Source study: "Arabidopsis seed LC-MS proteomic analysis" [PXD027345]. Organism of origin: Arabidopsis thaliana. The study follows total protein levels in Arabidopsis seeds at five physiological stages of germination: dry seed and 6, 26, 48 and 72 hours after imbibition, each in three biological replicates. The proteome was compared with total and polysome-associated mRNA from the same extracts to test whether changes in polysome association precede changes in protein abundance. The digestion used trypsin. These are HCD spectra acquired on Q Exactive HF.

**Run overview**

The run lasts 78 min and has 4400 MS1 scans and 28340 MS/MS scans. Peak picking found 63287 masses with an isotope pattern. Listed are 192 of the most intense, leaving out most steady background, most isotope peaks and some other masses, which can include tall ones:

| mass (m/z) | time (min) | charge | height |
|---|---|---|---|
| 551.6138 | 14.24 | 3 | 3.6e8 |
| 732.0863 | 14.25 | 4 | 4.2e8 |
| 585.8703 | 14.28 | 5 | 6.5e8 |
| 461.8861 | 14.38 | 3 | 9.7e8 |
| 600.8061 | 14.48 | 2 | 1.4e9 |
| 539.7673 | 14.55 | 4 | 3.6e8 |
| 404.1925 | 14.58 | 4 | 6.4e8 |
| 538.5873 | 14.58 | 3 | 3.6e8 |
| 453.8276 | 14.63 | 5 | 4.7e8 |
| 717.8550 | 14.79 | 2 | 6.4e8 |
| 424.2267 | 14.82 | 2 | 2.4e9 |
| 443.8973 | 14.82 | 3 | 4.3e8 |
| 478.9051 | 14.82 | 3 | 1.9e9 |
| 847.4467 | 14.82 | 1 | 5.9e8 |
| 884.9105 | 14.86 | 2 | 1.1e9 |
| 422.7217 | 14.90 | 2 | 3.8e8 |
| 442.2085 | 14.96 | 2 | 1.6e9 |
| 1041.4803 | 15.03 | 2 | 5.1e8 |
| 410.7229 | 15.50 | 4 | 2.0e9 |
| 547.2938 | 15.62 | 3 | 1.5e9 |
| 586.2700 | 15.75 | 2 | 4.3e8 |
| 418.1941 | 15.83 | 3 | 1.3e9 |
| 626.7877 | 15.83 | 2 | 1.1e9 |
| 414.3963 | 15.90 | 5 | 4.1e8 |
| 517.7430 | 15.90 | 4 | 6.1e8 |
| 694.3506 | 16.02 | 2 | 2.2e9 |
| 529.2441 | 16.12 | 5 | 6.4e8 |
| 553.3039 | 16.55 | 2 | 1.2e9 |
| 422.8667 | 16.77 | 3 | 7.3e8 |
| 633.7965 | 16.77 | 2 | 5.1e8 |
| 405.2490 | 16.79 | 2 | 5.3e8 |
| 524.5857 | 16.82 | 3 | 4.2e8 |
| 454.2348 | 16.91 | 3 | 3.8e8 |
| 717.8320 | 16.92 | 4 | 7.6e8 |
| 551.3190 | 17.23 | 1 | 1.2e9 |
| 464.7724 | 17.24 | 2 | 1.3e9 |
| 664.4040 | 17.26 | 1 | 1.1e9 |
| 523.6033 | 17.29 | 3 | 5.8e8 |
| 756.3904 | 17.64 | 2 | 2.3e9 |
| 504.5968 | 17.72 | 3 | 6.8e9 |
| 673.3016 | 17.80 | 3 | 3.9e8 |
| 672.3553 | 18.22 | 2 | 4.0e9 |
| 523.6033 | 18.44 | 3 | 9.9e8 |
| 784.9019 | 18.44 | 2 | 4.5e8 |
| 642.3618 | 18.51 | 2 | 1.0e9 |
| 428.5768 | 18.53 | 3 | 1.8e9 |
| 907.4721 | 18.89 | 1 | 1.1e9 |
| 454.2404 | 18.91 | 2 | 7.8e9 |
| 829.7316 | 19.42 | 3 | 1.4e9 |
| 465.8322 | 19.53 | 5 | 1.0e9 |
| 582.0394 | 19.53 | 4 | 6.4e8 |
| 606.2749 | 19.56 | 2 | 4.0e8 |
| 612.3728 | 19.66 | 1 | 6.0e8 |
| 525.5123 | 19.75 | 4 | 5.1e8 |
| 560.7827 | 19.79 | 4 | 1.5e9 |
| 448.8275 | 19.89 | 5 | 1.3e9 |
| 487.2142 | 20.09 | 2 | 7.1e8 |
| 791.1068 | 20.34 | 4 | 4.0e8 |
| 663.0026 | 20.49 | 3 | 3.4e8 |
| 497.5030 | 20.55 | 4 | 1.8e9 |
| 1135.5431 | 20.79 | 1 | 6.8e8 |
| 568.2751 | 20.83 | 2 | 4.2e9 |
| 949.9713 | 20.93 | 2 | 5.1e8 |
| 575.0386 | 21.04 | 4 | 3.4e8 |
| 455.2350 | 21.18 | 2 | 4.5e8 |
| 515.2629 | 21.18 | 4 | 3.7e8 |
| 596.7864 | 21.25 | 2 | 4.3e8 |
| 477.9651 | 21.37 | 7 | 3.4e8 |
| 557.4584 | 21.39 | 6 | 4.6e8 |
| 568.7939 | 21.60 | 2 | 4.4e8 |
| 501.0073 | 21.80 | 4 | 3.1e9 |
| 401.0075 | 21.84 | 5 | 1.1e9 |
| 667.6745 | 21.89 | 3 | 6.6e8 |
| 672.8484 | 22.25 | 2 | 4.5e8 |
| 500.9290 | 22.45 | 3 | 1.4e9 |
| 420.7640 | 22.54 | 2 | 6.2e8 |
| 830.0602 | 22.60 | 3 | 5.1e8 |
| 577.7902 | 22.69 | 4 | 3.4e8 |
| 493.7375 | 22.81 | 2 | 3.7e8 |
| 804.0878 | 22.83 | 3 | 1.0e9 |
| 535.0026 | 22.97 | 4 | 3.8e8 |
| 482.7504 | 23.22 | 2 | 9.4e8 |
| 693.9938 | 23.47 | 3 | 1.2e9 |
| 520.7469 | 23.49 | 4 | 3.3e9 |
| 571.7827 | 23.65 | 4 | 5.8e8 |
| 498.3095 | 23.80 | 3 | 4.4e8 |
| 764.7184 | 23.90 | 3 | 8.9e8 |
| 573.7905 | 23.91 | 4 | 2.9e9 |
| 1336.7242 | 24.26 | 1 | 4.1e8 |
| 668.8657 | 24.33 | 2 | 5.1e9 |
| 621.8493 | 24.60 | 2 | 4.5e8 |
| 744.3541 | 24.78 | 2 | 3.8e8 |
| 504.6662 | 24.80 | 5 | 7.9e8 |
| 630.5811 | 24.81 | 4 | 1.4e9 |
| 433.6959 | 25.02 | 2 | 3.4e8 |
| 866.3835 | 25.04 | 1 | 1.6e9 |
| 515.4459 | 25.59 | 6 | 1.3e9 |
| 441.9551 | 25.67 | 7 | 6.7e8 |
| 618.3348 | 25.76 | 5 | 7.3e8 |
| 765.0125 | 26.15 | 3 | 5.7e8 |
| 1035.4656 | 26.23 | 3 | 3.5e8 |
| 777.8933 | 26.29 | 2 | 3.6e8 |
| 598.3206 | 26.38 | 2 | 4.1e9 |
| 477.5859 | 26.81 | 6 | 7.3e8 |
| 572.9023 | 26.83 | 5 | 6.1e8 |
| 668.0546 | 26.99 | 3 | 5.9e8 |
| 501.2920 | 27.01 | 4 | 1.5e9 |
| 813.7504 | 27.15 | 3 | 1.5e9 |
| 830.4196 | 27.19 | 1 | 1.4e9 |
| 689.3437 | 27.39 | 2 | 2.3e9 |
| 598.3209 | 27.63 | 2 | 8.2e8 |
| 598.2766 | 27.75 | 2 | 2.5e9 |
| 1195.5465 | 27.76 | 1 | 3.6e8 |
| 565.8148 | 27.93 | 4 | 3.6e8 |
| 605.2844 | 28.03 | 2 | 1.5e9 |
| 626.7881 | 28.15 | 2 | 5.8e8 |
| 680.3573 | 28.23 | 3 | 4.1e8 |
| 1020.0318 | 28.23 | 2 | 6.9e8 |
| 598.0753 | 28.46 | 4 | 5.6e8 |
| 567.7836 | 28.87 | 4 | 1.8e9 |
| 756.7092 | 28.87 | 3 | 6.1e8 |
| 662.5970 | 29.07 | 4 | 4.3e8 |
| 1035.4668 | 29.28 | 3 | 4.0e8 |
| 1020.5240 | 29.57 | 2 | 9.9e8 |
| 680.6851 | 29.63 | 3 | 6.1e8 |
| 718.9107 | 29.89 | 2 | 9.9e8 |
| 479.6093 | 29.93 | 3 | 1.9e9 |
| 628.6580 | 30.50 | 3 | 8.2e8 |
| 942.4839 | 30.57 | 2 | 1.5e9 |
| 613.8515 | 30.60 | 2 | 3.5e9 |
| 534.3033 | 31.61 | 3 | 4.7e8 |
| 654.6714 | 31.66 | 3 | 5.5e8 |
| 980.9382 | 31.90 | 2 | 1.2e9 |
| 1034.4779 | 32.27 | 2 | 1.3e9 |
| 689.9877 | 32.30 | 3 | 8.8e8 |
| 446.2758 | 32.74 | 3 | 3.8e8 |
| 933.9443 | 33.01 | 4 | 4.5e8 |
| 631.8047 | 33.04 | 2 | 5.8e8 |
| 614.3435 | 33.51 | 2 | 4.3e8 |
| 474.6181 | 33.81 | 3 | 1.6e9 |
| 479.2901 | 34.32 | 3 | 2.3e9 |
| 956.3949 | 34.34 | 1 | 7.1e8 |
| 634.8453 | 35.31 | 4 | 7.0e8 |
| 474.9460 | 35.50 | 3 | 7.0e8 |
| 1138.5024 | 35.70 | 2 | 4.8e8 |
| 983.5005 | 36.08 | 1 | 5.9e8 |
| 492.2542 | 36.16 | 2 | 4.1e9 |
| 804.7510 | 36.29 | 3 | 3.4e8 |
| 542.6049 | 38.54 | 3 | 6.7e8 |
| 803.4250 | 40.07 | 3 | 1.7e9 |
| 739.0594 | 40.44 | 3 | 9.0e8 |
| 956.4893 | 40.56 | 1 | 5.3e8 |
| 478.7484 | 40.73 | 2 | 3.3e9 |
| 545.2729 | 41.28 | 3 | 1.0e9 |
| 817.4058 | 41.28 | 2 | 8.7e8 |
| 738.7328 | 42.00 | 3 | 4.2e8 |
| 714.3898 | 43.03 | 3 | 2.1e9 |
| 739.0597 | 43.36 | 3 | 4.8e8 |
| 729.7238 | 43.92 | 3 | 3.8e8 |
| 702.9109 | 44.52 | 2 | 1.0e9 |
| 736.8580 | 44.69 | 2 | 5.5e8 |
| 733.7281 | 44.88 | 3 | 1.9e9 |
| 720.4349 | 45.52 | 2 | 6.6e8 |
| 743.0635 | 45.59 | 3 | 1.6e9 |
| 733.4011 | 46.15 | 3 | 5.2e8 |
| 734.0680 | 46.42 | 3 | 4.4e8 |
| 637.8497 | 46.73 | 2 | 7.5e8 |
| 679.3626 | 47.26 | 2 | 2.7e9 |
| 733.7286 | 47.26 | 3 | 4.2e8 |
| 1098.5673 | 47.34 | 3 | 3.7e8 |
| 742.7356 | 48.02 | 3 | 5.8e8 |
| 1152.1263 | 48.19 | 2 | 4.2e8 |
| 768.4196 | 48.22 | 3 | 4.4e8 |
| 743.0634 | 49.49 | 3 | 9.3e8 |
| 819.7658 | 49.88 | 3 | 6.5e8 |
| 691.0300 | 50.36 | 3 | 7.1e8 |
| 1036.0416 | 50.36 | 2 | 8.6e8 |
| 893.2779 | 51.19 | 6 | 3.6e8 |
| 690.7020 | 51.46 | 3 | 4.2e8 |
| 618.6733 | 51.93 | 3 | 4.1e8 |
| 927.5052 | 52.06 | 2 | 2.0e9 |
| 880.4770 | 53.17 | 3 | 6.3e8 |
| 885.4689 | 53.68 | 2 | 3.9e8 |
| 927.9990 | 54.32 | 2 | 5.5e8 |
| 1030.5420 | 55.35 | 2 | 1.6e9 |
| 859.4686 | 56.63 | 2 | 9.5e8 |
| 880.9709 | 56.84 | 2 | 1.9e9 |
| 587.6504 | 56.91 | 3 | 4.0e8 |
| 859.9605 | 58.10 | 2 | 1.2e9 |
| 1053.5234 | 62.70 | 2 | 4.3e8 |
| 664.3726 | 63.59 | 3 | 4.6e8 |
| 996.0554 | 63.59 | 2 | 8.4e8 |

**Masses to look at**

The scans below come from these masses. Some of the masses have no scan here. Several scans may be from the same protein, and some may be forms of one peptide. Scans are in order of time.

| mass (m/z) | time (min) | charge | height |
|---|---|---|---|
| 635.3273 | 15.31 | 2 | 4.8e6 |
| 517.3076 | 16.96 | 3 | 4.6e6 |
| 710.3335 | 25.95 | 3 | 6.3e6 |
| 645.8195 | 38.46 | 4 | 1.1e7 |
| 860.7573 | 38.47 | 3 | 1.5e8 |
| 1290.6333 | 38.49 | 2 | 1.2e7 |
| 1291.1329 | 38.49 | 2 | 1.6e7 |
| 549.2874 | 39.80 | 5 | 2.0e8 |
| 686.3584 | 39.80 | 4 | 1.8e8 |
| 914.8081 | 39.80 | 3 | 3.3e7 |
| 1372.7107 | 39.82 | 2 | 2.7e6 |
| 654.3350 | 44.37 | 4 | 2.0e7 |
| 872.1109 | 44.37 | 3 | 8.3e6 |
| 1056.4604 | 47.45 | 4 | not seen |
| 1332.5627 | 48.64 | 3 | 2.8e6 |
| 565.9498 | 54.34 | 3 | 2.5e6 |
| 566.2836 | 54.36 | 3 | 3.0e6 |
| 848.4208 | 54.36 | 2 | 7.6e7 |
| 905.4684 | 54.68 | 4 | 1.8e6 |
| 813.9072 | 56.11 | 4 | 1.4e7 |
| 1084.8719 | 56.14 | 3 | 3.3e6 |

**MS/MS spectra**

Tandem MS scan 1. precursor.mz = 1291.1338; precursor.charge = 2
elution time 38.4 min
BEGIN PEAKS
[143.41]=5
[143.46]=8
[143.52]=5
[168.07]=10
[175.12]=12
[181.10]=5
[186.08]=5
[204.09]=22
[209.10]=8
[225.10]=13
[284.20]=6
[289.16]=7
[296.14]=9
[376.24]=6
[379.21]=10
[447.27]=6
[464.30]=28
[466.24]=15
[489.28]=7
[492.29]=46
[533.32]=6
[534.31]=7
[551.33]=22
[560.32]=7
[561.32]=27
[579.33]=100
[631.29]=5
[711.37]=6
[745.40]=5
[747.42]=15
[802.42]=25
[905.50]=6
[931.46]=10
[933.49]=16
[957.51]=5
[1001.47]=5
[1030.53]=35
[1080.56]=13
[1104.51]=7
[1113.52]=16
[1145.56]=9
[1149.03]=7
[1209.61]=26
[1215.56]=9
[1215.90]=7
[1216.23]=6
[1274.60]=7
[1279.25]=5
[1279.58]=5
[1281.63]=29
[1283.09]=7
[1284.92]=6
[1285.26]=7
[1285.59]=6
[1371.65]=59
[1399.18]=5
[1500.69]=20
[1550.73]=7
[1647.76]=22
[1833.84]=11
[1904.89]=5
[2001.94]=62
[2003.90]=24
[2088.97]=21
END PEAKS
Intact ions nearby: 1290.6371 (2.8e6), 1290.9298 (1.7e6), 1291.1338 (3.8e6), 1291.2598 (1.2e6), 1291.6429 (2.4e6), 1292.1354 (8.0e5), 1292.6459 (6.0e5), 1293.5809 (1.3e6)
First choice: IGIAHSPAWFEPEDVEGGQATVNR selected as M+1
Probability correct: 99%
What each peak is: 175.12 y1, 289.16 y2, 489.28 y4, 560.32 y5, 745.40 y7, 802.42 y8, 931.46 y9, 1030.53 y10, 1145.56 y11, 1274.60 y12, 1371.65 y13, 1500.69 y14, 1647.76 y15, 1833.84 y16, 1904.89 y17, 2001.94 y18, 1001.47 y18 2+, 2088.97 y19, 1113.52 y20 2+, 1149.03 y21 2+, 284.20 b3, 492.29 b5, 579.33 b6, 747.42 b8, 933.49 b9, 1080.56 b10, 1209.61 b11, 1550.73 b14, 1104.51 y20-H2O 2+, 561.32 b6-H2O, 2003.90 b19-NH3, 464.30 a5, 551.33 a6, 905.50 a9, 1281.63 precursor-H2O 2+, 209.10 int(AH), 225.10 int(HS), 296.14 int(AHS), 379.21 int(GIAH), 631.29 int(PAWFE)

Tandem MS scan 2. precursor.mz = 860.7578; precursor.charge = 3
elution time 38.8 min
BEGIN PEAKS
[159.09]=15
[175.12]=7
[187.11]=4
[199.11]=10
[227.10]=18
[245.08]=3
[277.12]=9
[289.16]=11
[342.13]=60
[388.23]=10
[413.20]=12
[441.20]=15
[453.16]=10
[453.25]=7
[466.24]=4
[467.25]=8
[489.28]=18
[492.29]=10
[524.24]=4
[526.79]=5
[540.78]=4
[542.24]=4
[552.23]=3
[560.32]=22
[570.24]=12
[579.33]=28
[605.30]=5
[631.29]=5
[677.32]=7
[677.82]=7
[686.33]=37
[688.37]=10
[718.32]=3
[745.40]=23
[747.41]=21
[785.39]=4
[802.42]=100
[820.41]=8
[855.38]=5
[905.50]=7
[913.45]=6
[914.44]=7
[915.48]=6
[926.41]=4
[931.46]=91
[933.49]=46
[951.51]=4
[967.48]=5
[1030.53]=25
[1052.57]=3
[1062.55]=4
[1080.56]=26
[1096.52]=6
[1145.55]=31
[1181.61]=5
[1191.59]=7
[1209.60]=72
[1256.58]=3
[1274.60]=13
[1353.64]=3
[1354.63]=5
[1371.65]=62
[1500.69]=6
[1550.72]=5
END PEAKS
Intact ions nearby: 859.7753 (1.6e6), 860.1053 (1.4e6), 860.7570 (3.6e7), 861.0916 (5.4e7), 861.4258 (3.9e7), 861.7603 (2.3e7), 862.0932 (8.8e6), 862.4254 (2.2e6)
First choice: IGIAHSPAWFEPEDVEGGQATVNR
Probability correct: 99%
What each peak is: 175.12 y1, 289.16 y2, 388.23 y3, 489.28 y4, 560.32 y5, 688.37 y6, 745.40 y7, 802.42 y8, 931.46 y9, 1030.53 y10, 1145.55 y11, 1274.60 y12, 1371.65 y13, 686.33 y13 2+, 1500.69 y14, 492.29 b5, 579.33 b6, 747.41 b8, 933.49 b9, 467.25 b9 2+, 1080.56 b10, 540.78 b10 2+, 1209.60 b11, 605.30 b11 2+, 1550.72 b14, 785.39 y8-NH3, 913.45 y9-H2O, 1256.58 y12-H2O, 1353.64 y13-H2O, 1354.63 y13-NH3, 677.32 y13-H2O 2+, 677.82 y13-NH3 2+, 915.48 b9-H2O, 1062.55 b10-H2O, 1191.59 b11-H2O, 905.50 a9, 1052.57 a10, 1181.61 a11, 199.11 int(EP-CO), 227.10 int(EP), 245.08 int(ED), 277.12 int(FE), 342.13 int(PED), 441.20 int(PEDV), 570.24 int(PEDVE), 631.29 int(PAWFE), 159.09 imm W

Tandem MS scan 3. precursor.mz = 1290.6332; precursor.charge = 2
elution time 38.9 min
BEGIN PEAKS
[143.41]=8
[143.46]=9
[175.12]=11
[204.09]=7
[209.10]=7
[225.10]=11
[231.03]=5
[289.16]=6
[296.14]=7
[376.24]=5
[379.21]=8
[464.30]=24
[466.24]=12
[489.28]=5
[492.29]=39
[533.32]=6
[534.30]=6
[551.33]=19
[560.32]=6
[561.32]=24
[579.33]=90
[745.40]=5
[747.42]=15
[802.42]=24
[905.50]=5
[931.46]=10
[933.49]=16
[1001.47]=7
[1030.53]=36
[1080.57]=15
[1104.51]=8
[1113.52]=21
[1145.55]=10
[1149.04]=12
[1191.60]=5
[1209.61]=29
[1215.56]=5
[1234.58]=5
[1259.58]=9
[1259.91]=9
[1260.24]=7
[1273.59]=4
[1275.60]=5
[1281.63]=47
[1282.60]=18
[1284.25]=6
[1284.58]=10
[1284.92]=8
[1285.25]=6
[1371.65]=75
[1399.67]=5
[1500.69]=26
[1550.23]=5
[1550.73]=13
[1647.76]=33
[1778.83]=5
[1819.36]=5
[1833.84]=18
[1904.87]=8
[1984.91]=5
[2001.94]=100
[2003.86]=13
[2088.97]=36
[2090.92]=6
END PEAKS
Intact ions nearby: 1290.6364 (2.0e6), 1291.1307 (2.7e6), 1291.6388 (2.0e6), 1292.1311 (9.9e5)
The same neutral mass as scan 2, at another charge and at about the same time. Shared peaks include scan 2's y5, y7, y8, y9, y10, y11, y13 and y14.
First choice: IGIAHSPAWFEPEDVEGGQATVNR
Probability correct: 99%
What each peak is: 175.12 y1, 289.16 y2, 489.28 y4, 560.32 y5, 745.40 y7, 802.42 y8, 931.46 y9, 1030.53 y10, 1145.55 y11, 1371.65 y13, 1500.69 y14, 1647.76 y15, 1833.84 y16, 1904.87 y17, 2001.94 y18, 1001.47 y18 2+, 2088.97 y19, 1113.52 y20 2+, 1149.04 y21 2+, 492.29 b5, 579.33 b6, 747.42 b8, 933.49 b9, 1080.57 b10, 1209.61 b11, 1550.73 b14, 1778.83 b16, 1984.91 y18-NH3, 1104.51 y20-H2O 2+, 561.32 b6-H2O, 1191.60 b11-H2O, 464.30 a5, 551.33 a6, 905.50 a9, 1281.63 precursor-H2O 2+, 209.10 int(AH), 225.10 int(HS), 296.14 int(AHS), 379.21 int(GIAH)

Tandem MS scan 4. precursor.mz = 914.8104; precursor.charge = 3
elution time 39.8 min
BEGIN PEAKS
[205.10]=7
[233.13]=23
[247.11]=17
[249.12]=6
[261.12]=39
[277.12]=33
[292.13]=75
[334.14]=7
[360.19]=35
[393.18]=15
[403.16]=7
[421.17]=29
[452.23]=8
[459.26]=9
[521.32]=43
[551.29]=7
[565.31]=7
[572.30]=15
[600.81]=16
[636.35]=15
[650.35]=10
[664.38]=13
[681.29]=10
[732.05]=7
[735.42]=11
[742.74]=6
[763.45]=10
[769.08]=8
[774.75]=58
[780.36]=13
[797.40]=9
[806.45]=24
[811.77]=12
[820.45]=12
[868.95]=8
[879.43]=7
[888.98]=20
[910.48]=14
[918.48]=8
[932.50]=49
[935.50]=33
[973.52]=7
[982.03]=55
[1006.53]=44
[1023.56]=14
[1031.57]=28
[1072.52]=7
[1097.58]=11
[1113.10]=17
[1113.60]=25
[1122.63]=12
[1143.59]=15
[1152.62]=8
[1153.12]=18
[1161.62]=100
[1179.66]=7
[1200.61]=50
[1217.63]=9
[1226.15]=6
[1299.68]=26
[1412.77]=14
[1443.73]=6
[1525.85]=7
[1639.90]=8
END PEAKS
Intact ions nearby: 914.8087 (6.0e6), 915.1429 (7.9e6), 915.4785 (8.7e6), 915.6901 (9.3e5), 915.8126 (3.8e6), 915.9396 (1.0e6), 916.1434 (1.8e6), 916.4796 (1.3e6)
First choice: SGFEPYVVSHNLLVGHAEAVDAFRK
Probability correct: 99%
What each peak is: 521.32 y4, 636.35 y5, 735.42 y6, 806.45 y7, 935.50 y8, 1006.53 y9, 1143.59 y10, 572.30 y10 2+, 1200.61 y11, 600.81 y11 2+, 1299.68 y12, 650.35 y12 2+, 1412.77 y13, 1525.85 y14, 1639.90 y15, 820.45 y15 2+, 888.98 y16 2+, 932.50 y17 2+, 982.03 y18 2+, 1031.57 y19 2+, 1113.10 y20 2+, 1161.62 y21 2+, 1226.15 y22 2+, 292.13 b3, 421.17 b4, 681.29 b6, 780.36 b7, 879.43 b8, 1443.73 b13, 868.95 b16 2+, 973.52 y18-NH3 2+, 1152.62 y21-H2O 2+, 1153.12 y21-NH3 2+, 1217.63 y22-NH3 2+, 403.16 b4-H2O, 393.18 a4, 205.10 int(GF), 233.13 int(PY-CO), 249.12 int(FE-CO), 261.12 int(PY), 277.12 int(FE), 334.14 int(GFE), 360.19 int(PYV), 452.23 int(SHNL), 459.26 int(PYVV), 1113.60 y20 2+ isotope

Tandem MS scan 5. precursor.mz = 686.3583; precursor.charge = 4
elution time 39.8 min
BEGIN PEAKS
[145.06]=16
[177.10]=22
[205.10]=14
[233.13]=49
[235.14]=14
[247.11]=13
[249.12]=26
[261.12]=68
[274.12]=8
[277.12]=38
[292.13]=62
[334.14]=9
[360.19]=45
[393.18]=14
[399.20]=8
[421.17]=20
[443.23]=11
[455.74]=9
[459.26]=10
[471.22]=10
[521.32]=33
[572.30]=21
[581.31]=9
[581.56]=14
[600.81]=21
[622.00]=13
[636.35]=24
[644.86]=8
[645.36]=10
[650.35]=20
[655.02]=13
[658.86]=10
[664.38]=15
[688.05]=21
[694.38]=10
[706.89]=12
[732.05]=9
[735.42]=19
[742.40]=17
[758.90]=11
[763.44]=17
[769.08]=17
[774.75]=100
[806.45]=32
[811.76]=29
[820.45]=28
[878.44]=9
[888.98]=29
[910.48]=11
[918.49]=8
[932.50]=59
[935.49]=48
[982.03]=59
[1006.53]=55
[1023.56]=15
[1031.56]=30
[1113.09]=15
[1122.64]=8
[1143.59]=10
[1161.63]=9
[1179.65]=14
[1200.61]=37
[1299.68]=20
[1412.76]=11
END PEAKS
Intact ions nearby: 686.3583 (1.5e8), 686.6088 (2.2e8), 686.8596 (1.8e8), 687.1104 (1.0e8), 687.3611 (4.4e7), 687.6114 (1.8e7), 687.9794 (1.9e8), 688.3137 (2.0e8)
The same neutral mass as scan 4, in a different charge state and at about the same time. Recurring here: scan 4's y13, y15 2+, y16 2+, y17 2+, y18 2+, y19 2+, y20 2+ and y21 2+.
First choice: SGFEPYVVSHNLLVGHAEAVDAFRK
Probability correct: 99%
What each peak is: 521.32 y4, 636.35 y5, 735.42 y6, 806.45 y7, 935.49 y8, 1006.53 y9, 1143.59 y10, 572.30 y10 2+, 1200.61 y11, 600.81 y11 2+, 1299.68 y12, 650.35 y12 2+, 1412.76 y13, 706.89 y13 2+, 763.44 y14 2+, 820.45 y15 2+, 888.98 y16 2+, 932.50 y17 2+, 622.00 y17 3+, 982.03 y18 2+, 655.02 y18 3+, 1031.56 y19 2+, 688.05 y19 3+, 1113.09 y20 2+, 742.40 y20 3+, 1161.63 y21 2+, 774.75 y21 3+, 145.06 b2, 292.13 b3, 421.17 b4, 274.12 b3-H2O, 393.18 a4, 177.10 int(GF-CO), 205.10 int(GF), 233.13 int(PY-CO), 249.12 int(FE-CO), 261.12 int(PY), 277.12 int(FE), 334.14 int(GFE), 360.19 int(PYV), 459.26 int(PYVV)

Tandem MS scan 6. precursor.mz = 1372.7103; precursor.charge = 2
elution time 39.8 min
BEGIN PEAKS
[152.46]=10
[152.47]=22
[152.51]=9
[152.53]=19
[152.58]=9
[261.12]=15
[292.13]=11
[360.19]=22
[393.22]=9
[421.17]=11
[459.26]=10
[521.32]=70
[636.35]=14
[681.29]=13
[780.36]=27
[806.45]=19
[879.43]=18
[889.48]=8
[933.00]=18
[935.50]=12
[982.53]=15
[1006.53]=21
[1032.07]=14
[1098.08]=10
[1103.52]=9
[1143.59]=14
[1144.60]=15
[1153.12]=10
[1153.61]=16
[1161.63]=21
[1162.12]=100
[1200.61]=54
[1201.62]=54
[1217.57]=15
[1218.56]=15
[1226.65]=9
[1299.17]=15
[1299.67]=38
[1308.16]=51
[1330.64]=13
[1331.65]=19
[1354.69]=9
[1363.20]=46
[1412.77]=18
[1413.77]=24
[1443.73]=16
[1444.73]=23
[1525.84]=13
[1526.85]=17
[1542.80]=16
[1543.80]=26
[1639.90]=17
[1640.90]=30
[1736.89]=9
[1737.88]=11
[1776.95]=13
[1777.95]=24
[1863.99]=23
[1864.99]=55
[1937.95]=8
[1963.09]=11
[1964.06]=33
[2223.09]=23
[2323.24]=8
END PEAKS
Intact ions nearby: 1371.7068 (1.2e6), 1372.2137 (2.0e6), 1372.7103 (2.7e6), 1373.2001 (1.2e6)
First choice: SGFEPYVVSHN[+0.9840]LLVGHAEAVDAFRK selected as M+1
Probability correct: 85%
Lower-ranked matches: SGFEPYVVSHNLLVGHAEAVDAFRK selected as M+2, probability 5%
What each peak is, taking the likeliest candidate: 521.32 y4, 636.35 y5, 806.45 y7, 935.50 y8, 1006.53 y9, 1143.59 y10, 1200.61 y11, 1299.67 y12, 1412.77 y13, 1525.84 y14, 1640.90 y15, 1777.95 y16, 889.48 y16 2+, 1864.99 y17, 933.00 y17 2+, 1964.06 y18, 982.53 y18 2+, 1032.07 y19 2+, 2323.24 y21, 1162.12 y21 2+, 1226.65 y22 2+, 292.13 b3, 421.17 b4, 681.29 b6, 780.36 b7, 879.43 b8, 1103.52 b10, 1218.56 b11, 1331.65 b12, 1444.73 b13, 1543.80 b14, 1737.88 b16, 1937.95 b18, 2223.09 b21, 1299.17 b24 2+, 1153.12 y21-H2O 2+, 1153.61 y21-NH3 2+, 1363.20 precursor-H2O 2+, 261.12 int(PY), 360.19 int(PYV), 459.26 int(PYVV), 1144.60 y10 isotope, 1201.62 y11 isotope, 1413.77 y13 isotope, 1526.85 y14 isotope

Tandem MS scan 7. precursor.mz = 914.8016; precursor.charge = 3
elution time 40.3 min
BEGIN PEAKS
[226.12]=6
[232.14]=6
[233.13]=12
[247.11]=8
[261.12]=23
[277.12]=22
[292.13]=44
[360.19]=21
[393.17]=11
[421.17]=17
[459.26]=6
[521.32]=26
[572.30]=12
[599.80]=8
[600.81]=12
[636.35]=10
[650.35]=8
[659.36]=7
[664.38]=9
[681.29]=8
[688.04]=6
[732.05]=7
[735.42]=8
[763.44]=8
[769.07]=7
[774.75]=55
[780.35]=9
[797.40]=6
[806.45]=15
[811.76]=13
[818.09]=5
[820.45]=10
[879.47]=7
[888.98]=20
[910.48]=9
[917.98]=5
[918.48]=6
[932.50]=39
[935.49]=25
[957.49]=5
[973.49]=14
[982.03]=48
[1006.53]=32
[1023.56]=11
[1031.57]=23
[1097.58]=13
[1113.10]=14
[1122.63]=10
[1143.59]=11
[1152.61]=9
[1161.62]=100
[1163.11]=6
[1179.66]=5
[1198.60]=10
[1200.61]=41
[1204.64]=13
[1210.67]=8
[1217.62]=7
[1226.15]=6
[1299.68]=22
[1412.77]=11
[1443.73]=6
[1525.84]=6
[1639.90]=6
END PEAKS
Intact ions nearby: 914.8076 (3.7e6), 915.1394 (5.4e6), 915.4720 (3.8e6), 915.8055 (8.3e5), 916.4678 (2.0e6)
The same neutral mass as scan 5, in a different charge state and at about the same time. The peaks in common include that scan's y13, y15 2+, y16 2+, y17 2+, y18 2+, y19 2+, y20 2+ and y21 2+.
First choice: SGFEPYVVSHNLLVGHAEAVDAFRK
Probability correct: 90%
What each peak is: 521.32 y4, 636.35 y5, 735.42 y6, 806.45 y7, 935.49 y8, 1006.53 y9, 1143.59 y10, 572.30 y10 2+, 1200.61 y11, 600.81 y11 2+, 1299.68 y12, 650.35 y12 2+, 1412.77 y13, 1525.84 y14, 1639.90 y15, 820.45 y15 2+, 888.98 y16 2+, 932.50 y17 2+, 982.03 y18 2+, 1031.57 y19 2+, 1113.10 y20 2+, 1161.62 y21 2+, 1226.15 y22 2+, 292.13 b3, 421.17 b4, 681.29 b6, 780.35 b7, 1443.73 b13, 1152.61 y21-H2O 2+, 1217.62 y22-NH3 2+, 393.17 a4, 233.13 int(PY-CO), 261.12 int(PY), 277.12 int(FE), 360.19 int(PYV), 459.26 int(PYVV)

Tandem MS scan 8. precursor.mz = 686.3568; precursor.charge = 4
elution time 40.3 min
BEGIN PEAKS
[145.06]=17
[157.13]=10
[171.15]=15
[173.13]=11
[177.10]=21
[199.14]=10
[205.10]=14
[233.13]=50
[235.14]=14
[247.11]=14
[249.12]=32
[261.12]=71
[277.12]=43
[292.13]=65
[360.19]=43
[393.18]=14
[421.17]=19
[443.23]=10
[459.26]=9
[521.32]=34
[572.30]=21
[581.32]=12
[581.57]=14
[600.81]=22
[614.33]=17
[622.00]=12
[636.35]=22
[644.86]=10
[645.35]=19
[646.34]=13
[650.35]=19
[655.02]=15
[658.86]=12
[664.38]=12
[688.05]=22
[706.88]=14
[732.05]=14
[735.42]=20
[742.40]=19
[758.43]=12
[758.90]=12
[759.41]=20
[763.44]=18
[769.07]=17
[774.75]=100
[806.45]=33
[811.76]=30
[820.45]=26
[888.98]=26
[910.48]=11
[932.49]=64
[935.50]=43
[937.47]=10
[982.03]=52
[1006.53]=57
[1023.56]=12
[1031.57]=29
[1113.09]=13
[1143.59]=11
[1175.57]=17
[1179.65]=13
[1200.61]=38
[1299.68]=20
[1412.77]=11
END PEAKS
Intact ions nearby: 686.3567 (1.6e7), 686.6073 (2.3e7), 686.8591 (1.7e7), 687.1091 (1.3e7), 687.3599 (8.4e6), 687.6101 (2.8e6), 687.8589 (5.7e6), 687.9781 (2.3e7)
The same precursor as scan 5. Recurring here: scan 5's y17 3+, y18 2+, y18 3+, y19 2+, y19 3+, y20 2+, y20 3+ and y21 3+.
First choice: SGFEPYVVSHNLLVGHAEAVDAFRK
Probability correct: 99%
What each peak is: 521.32 y4, 636.35 y5, 735.42 y6, 806.45 y7, 935.50 y8, 1006.53 y9, 1143.59 y10, 572.30 y10 2+, 1200.61 y11, 600.81 y11 2+, 1299.68 y12, 650.35 y12 2+, 1412.77 y13, 706.88 y13 2+, 763.44 y14 2+, 820.45 y15 2+, 888.98 y16 2+, 932.49 y17 2+, 622.00 y17 3+, 982.03 y18 2+, 655.02 y18 3+, 1031.57 y19 2+, 688.05 y19 3+, 1113.09 y20 2+, 742.40 y20 3+, 774.75 y21 3+, 145.06 b2, 292.13 b3, 421.17 b4, 393.18 a4, 171.15 int(VV-CO), 177.10 int(GF-CO), 199.14 int(VV), 205.10 int(GF), 233.13 int(PY-CO), 249.12 int(FE-CO), 261.12 int(PY), 277.12 int(FE), 360.19 int(PYV), 459.26 int(PYVV)

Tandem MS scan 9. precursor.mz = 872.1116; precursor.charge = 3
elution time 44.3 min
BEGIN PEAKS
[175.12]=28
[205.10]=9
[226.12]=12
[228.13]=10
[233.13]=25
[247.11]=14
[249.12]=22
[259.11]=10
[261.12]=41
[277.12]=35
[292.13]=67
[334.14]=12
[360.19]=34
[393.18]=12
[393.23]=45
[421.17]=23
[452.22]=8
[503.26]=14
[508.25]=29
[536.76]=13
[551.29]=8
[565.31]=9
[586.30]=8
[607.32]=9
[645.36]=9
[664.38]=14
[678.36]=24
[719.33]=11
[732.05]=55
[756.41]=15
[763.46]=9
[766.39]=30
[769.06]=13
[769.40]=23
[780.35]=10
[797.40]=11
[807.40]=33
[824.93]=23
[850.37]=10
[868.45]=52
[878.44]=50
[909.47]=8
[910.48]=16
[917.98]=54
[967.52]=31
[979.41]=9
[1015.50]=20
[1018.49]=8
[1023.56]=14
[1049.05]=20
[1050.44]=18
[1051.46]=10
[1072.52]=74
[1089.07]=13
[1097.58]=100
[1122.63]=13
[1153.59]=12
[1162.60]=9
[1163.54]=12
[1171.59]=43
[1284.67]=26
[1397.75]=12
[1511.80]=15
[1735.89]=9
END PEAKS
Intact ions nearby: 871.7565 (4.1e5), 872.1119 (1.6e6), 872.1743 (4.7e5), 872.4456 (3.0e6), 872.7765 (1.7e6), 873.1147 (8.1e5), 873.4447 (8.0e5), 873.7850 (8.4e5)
Compared with scan 7, this peptide measures about 128.07 Da lighter. Recurring here: scan 7's b3, b4 and b7. Shifted by that mass, divided by the ion's charge: that scan's y11 to 1072.52 (y10 here), y11 2+ to 536.76 (y10 2+ here), y12 to 1171.59 (y11 here), y12 2+ to 586.30 (y11 2+ here), y13 to 1284.67 (y12 here).
First choice: SGFEPYVVSHNLLVGHAEAVDAFR
Probability correct: 99%
What each peak is: 175.12 y1, 393.23 y3, 508.25 y4, 607.32 y5, 678.36 y6, 807.40 y7, 878.44 y8, 1015.50 y9, 1072.52 y10, 536.76 y10 2+, 1171.59 y11, 586.30 y11 2+, 1284.67 y12, 1397.75 y13, 1511.80 y14, 756.41 y14 2+, 824.93 y15 2+, 1735.89 y16, 868.45 y16 2+, 917.98 y17 2+, 967.52 y18 2+, 1049.05 y19 2+, 1097.58 y20 2+, 292.13 b3, 421.17 b4, 780.35 b7, 909.47 y17-NH3 2+, 1089.07 y20-NH3 2+, 393.18 a4, 205.10 int(GF), 228.13 int(NL), 233.13 int(PY-CO), 249.12 int(FE-CO), 259.11 int(FE-H2O), 261.12 int(PY), 277.12 int(FE), 334.14 int(GFE), 360.19 int(PYV), 452.22 int(SHNL)

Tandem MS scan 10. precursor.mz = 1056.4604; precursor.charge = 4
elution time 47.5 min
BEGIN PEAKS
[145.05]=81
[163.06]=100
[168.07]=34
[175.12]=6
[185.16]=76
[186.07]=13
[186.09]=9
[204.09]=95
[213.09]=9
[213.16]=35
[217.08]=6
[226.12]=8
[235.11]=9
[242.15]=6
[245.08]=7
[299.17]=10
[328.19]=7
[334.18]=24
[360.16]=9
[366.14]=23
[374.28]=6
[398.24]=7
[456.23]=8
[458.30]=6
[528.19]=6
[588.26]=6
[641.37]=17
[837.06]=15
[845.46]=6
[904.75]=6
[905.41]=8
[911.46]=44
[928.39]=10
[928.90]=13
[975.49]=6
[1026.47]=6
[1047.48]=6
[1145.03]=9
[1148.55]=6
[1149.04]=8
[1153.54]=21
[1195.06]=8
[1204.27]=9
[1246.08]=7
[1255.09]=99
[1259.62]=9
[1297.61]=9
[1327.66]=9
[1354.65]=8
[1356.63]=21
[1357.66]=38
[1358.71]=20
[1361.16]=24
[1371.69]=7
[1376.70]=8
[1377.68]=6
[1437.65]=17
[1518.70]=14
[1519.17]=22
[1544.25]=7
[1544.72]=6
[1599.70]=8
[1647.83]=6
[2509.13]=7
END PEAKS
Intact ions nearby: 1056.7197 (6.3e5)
First choice: IVPDFVEYAN[+1702.5813]FTFHEYGDKVK selected as M+2
Probability correct: 90%
What each peak is: 374.28 y3, 975.49 y8, 1047.48 y17 2+, 1153.54 y19 2+, 213.16 b2, 1148.55 b10, 905.41 b15 2+, 1145.03 y19-NH3 2+, 185.16 a2, 168.07 HexNAc-2H2O, 186.07 HexNAc-H2O, 204.09 HexNAc, 366.14 HexHexNAc, 528.19 Hex2HexNAc, 1259.62 Y0 2+, 1361.16 Y1 2+, 360.16 int(PDF), 588.26 int(PDFVE)

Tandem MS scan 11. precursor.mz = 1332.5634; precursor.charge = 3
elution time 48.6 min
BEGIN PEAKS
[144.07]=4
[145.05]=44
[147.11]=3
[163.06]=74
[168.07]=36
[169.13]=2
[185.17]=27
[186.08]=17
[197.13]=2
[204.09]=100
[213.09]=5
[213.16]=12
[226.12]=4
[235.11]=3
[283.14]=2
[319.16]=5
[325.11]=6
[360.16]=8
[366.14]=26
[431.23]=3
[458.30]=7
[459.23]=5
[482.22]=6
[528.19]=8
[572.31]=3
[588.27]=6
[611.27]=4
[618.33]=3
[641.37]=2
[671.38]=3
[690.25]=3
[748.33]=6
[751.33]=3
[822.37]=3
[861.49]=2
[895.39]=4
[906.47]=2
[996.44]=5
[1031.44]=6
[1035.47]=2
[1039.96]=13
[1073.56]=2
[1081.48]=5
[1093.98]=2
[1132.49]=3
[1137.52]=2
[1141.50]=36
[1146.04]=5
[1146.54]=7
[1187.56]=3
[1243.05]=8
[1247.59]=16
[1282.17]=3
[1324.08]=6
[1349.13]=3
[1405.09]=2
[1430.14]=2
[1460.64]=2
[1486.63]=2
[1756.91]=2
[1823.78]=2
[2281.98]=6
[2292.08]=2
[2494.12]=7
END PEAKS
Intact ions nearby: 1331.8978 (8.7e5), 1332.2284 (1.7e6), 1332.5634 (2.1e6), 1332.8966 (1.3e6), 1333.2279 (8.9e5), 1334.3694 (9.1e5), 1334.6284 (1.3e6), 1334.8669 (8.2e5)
First choice: IVPDFVEYANFTFHEYGDK carrying about 1705 Da of N-glycan of unsettled composition
Probability correct: 90%
What each peak is: 147.11 y1, 319.16 y3, 482.22 y4, 611.27 y5, 748.33 y6, 895.39 y7, 996.44 y8, 1039.96 y17 2+, 213.16 b2, 572.31 b5, 671.38 b6, 1031.44 y17-NH3 2+, 185.17 a2, 144.07 HexNAc fragment, 168.07 HexNAc-2H2O, 186.08 HexNAc-H2O, 204.09 HexNAc, 366.14 HexHexNAc, 528.19 Hex2HexNAc, 1146.04 Y0 2+, 1247.59 Y1 2+, 1349.13 Y2 2+, 1430.14 Y3 2+, 169.13 int(VP-CO), 197.13 int(VP), 213.09 int(PD), 235.11 int(YA), 360.16 int(PDF), 459.23 int(VPDF), 588.27 int(PDFVE), 751.33 int(PDFVEY), 1146.54 Y0 2+ isotope

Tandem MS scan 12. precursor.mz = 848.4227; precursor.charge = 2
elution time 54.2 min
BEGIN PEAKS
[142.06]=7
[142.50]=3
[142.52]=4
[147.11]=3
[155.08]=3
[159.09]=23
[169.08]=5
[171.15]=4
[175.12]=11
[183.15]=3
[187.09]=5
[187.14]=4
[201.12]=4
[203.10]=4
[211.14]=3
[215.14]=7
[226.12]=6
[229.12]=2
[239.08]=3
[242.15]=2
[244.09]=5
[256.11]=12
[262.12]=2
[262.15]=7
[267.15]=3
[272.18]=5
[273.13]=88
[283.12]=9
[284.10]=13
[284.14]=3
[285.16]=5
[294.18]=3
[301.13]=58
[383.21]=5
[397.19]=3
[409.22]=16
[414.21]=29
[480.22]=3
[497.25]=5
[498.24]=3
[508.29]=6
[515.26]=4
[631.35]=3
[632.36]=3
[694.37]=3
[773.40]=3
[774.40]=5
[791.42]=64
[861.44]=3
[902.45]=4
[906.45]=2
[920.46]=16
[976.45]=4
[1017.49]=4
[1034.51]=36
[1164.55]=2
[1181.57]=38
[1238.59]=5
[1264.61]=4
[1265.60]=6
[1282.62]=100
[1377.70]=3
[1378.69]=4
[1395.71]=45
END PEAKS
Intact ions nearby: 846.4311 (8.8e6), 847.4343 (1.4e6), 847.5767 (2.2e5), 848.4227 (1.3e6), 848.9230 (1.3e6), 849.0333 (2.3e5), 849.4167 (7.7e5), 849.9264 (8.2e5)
First choice: NWITFNEPWVFSR
Probability correct: 99%
What each peak is: 175.12 y1, 262.15 y2, 409.22 y3, 508.29 y4, 694.37 y5, 791.42 y6, 920.46 y7, 1034.51 y8, 1181.57 y9, 1282.62 y10, 1395.71 y11, 301.13 b2, 414.21 b3, 515.26 b4, 773.40 y6-H2O, 774.40 y6-NH3, 902.45 y7-H2O, 1017.49 y8-NH3, 1164.55 y9-NH3, 1264.61 y10-H2O, 1265.60 y10-NH3, 1377.70 y11-H2O, 1378.69 y11-NH3, 283.12 b2-H2O, 284.10 b2-NH3, 397.19 b3-NH3, 497.25 b4-H2O, 273.13 a2, 187.14 int(IT-CO), 215.14 int(IT), 244.09 int(NE), 262.12 int(FN), 284.14 int(PW), 383.21 int(PWV), 159.09 imm W

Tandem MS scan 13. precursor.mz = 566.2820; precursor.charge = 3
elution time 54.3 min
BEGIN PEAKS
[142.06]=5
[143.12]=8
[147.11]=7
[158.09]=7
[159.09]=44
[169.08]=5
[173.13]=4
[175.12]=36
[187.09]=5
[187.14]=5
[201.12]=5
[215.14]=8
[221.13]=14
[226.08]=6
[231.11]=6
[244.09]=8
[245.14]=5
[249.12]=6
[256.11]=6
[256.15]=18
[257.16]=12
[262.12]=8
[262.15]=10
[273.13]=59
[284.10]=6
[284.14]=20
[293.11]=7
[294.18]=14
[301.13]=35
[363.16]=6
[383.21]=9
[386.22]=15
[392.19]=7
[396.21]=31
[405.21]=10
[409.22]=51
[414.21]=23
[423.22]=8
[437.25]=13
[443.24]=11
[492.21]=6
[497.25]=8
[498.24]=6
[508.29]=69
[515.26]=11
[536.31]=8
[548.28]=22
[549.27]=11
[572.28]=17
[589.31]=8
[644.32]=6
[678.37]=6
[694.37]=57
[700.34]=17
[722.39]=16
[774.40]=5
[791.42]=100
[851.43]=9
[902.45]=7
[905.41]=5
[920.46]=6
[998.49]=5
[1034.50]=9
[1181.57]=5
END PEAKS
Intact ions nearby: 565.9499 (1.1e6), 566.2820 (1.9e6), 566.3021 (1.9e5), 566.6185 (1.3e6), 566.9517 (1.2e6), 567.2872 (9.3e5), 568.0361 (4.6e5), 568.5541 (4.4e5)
First choice: NWITFNEPWVFSR selected as M+1
Probability correct: 99%
What each peak is: 175.12 y1, 262.15 y2, 409.22 y3, 508.29 y4, 694.37 y5, 791.42 y6, 396.21 y6 2+, 920.46 y7, 1034.50 y8, 1181.57 y9, 301.13 b2, 414.21 b3, 515.26 b4, 905.41 b7, 158.09 y1-NH3, 392.19 y3-NH3, 774.40 y6-NH3, 902.45 y7-H2O, 284.10 b2-NH3, 497.25 b4-H2O, 644.32 b5-H2O, 273.13 a2, 386.22 a3, 187.14 int(IT-CO), 215.14 int(IT), 221.13 int(TF-CO), 226.08 int(NE-H2O), 231.11 int(TF-H2O), 244.09 int(NE), 249.12 int(TF), 256.15 int(PW-CO), 262.12 int(FN), 284.14 int(PW), 363.16 int(TFN), 383.21 int(PWV), 492.21 int(TFNE), 548.28 int(WITF), 159.09 imm W

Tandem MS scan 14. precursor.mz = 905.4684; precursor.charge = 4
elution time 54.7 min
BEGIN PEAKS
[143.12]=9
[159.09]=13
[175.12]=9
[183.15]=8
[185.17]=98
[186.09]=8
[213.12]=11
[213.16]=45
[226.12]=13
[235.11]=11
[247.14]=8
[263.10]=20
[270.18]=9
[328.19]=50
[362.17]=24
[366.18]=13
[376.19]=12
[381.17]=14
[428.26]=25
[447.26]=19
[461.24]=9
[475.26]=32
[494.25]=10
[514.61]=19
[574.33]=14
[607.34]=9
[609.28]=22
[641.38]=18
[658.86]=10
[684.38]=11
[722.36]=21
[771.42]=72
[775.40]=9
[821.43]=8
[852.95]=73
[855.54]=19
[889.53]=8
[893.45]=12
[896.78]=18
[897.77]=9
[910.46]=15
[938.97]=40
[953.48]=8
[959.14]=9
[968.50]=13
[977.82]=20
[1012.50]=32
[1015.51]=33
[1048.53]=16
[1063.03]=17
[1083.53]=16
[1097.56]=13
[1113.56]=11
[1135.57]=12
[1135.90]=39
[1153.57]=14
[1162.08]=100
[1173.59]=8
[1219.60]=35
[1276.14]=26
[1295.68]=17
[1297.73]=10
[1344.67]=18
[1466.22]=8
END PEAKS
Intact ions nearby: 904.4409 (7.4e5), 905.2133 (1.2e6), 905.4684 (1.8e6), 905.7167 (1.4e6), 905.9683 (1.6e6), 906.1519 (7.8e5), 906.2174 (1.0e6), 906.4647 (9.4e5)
First choice: VLDFVIGWHLDPTTFGDYPQSMKDAVGSRLPR selected as M+1
Probability correct: 99%
What each peak is: 175.12 y1, 428.26 y8 2+, 658.86 y12 2+, 771.42 y14 2+, 514.61 y14 3+, 852.95 y15 2+, 910.46 y16 2+, 938.97 y17 2+, 1012.50 y18 2+, 1063.03 y19 2+, 1113.56 y20 2+, 1162.08 y21 2+, 1219.60 y22 2+, 1276.14 y23 2+, 1344.67 y24 2+, 896.78 y24 3+, 1466.22 y26 2+, 977.82 y26 3+, 1015.51 y27 3+, 1048.53 y28 3+, 1097.56 y29 3+, 1135.90 y30 3+, 1173.59 y31 3+, 213.16 b2, 328.19 b3, 475.26 b4, 574.33 b5, 1295.68 b11, 1153.57 y21-NH3 2+, 185.17 a2, 447.26 a4, 226.12 int(PQ), 235.11 int(DF-CO), 247.14 int(FV), 263.10 int(DF), 270.18 int(VIG), 362.17 int(DFV), 366.18 int(HLD), 376.19 int(LDF), 381.17 int(GWH), 494.25 int(IGWH), 159.09 imm W

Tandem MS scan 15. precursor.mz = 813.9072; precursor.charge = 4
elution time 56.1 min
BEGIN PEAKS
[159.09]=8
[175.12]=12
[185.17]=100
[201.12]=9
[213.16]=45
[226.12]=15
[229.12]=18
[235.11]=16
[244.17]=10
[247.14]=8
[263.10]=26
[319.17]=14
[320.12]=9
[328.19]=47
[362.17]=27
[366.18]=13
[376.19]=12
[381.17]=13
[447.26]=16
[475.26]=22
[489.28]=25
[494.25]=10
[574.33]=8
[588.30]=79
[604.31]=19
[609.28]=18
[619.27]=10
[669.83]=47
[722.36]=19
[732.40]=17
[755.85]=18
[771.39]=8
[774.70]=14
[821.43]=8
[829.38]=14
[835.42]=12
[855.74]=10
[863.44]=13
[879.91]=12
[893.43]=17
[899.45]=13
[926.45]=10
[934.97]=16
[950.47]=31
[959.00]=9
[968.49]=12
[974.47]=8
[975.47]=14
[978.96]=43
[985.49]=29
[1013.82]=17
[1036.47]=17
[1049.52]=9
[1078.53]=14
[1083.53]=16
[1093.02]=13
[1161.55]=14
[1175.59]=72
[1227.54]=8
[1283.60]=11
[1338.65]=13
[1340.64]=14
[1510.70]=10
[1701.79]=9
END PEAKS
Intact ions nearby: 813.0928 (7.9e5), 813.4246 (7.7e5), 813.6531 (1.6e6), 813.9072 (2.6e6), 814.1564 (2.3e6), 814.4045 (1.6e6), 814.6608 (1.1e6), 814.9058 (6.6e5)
First choice: VLDFVIGWHLDPTTFGDYPQSMKDAVGSR selected as M+1
Probability correct: 99%
What each peak is: 175.12 y1, 319.17 y3, 489.28 y5, 604.31 y6, 732.40 y7, 863.44 y8, 950.47 y9, 1078.53 y10, 1175.59 y11, 588.30 y11 2+, 1338.65 y12, 669.83 y12 2+, 1510.70 y14, 755.85 y14 2+, 829.38 y15 2+, 879.91 y16 2+, 978.96 y18 2+, 1036.47 y19 2+, 1093.02 y20 2+, 1161.55 y21 2+, 774.70 y21 3+, 855.74 y23 3+, 893.43 y24 3+, 926.45 y25 3+, 975.47 y26 3+, 1013.82 y27 3+, 213.16 b2, 328.19 b3, 475.26 b4, 574.33 b5, 185.17 a2, 447.26 a4, 201.12 int(LD-CO), 226.12 int(PQ), 229.12 int(LD), 235.11 int(DF-CO), 247.14 int(FV), 263.10 int(DF), 320.12 int(FGD), 362.17 int(DFV), 366.18 int(HLD), 376.19 int(LDF), 381.17 int(GWH), 494.25 int(IGWH), 619.27 int(PTTFGD), 159.09 imm W

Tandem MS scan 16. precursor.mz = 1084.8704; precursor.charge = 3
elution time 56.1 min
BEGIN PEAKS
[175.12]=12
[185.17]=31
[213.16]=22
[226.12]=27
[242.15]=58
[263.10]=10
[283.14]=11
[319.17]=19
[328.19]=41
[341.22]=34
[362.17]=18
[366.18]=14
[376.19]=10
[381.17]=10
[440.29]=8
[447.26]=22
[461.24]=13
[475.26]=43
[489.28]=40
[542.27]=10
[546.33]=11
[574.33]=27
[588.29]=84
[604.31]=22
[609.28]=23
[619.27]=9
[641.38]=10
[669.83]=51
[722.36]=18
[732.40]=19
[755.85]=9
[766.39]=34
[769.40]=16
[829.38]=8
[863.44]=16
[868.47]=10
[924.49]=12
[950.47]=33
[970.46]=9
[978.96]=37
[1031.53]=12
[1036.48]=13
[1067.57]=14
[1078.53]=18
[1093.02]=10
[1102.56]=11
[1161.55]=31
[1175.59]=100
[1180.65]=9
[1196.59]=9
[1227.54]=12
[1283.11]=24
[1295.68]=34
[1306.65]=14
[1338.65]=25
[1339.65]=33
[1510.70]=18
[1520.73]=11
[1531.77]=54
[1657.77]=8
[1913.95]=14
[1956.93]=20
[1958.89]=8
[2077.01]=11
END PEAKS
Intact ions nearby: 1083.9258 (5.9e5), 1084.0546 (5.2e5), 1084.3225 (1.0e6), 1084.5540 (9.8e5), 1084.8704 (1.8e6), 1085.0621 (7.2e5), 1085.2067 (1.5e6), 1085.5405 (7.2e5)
First choice: VLDFVIGWHLDPTTFGDYPQSMKDAVGSR selected as M+1
Probability correct: 99%
What each peak is: 175.12 y1, 319.17 y3, 489.28 y5, 604.31 y6, 732.40 y7, 863.44 y8, 950.47 y9, 1078.53 y10, 1175.59 y11, 588.29 y11 2+, 1338.65 y12, 669.83 y12 2+, 1510.70 y14, 755.85 y14 2+, 1657.77 y15, 829.38 y15 2+, 1956.93 y18, 978.96 y18 2+, 1036.48 y19 2+, 1093.02 y20 2+, 1161.55 y21 2+, 1283.11 y23 2+, 1339.65 y24 2+, 213.16 b2, 328.19 b3, 475.26 b4, 574.33 b5, 1067.57 b9, 1180.65 b10, 1295.68 b11, 1913.95 b17, 2077.01 b18, 185.17 a2, 447.26 a4, 546.33 a5, 226.12 int(PQ), 263.10 int(DF), 362.17 int(DFV), 366.18 int(HLD), 376.19 int(LDF), 381.17 int(GWH), 619.27 int(PTTFGD)

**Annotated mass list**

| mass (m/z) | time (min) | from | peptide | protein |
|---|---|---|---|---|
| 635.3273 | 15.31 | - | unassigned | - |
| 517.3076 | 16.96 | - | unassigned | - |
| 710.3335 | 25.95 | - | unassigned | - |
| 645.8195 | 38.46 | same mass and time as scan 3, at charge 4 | IGIAHSPAWFEPEDVEGGQATVNR | BGLU19 |
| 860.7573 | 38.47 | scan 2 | IGIAHSPAWFEPEDVEGGQATVNR | BGLU19 |
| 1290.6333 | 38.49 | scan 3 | IGIAHSPAWFEPEDVEGGQATVNR | BGLU19 |
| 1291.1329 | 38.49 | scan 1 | IGIAHSPAWFEPEDVEGGQATVNR selected as M+1 | BGLU19 |
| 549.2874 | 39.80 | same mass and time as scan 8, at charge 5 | SGFEPYVVSHNLLVGHAEAVDAFRK | BGLU19 |
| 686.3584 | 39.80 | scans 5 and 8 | SGFEPYVVSHNLLVGHAEAVDAFRK | BGLU19 |
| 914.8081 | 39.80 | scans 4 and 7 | SGFEPYVVSHNLLVGHAEAVDAFRK | BGLU19 |
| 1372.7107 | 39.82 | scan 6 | SGFEPYVVSHN[+0.9840]LLVGHAEAVDAFRK selected as M+1 | BGLU19 |
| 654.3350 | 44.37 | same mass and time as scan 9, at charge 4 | SGFEPYVVSHNLLVGHAEAVDAFR | BGLU19 |
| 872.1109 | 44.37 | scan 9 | SGFEPYVVSHNLLVGHAEAVDAFR | BGLU19 |
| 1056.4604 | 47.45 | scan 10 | IVPDFVEYAN[+1702.5813]FTFHEYGDKVK selected as M+2 | BGLU19 |
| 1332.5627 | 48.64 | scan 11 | IVPDFVEYANFTFHEYGDK plus an N-glycan near 1705 Da; its composition is open | BGLU19 |
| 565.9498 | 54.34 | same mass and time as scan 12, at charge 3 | NWITFNEPWVFSR | BGLU19 |
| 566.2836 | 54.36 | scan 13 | NWITFNEPWVFSR selected as M+1 | BGLU19 |
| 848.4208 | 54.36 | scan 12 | NWITFNEPWVFSR | BGLU19 |
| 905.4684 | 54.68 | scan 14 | VLDFVIGWHLDPTTFGDYPQSMKDAVGSRLPR selected as M+1 | BGLU19 |
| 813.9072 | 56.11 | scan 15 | VLDFVIGWHLDPTTFGDYPQSMKDAVGSR selected as M+1 | BGLU19 |
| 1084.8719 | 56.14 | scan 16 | VLDFVIGWHLDPTTFGDYPQSMKDAVGSR selected as M+1 | BGLU19 |

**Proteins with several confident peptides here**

- Scans 1, 2, 3, 4, 5, 6, 7, 8, 9, 10, 11, 12, 13, 14, 15 and 16: 8 peptides of Beta-glucosidase 19 (BGLU19, Q9LIF9). These scans cover residues 174-207, 236-260 and 269-324 of its 527 residues.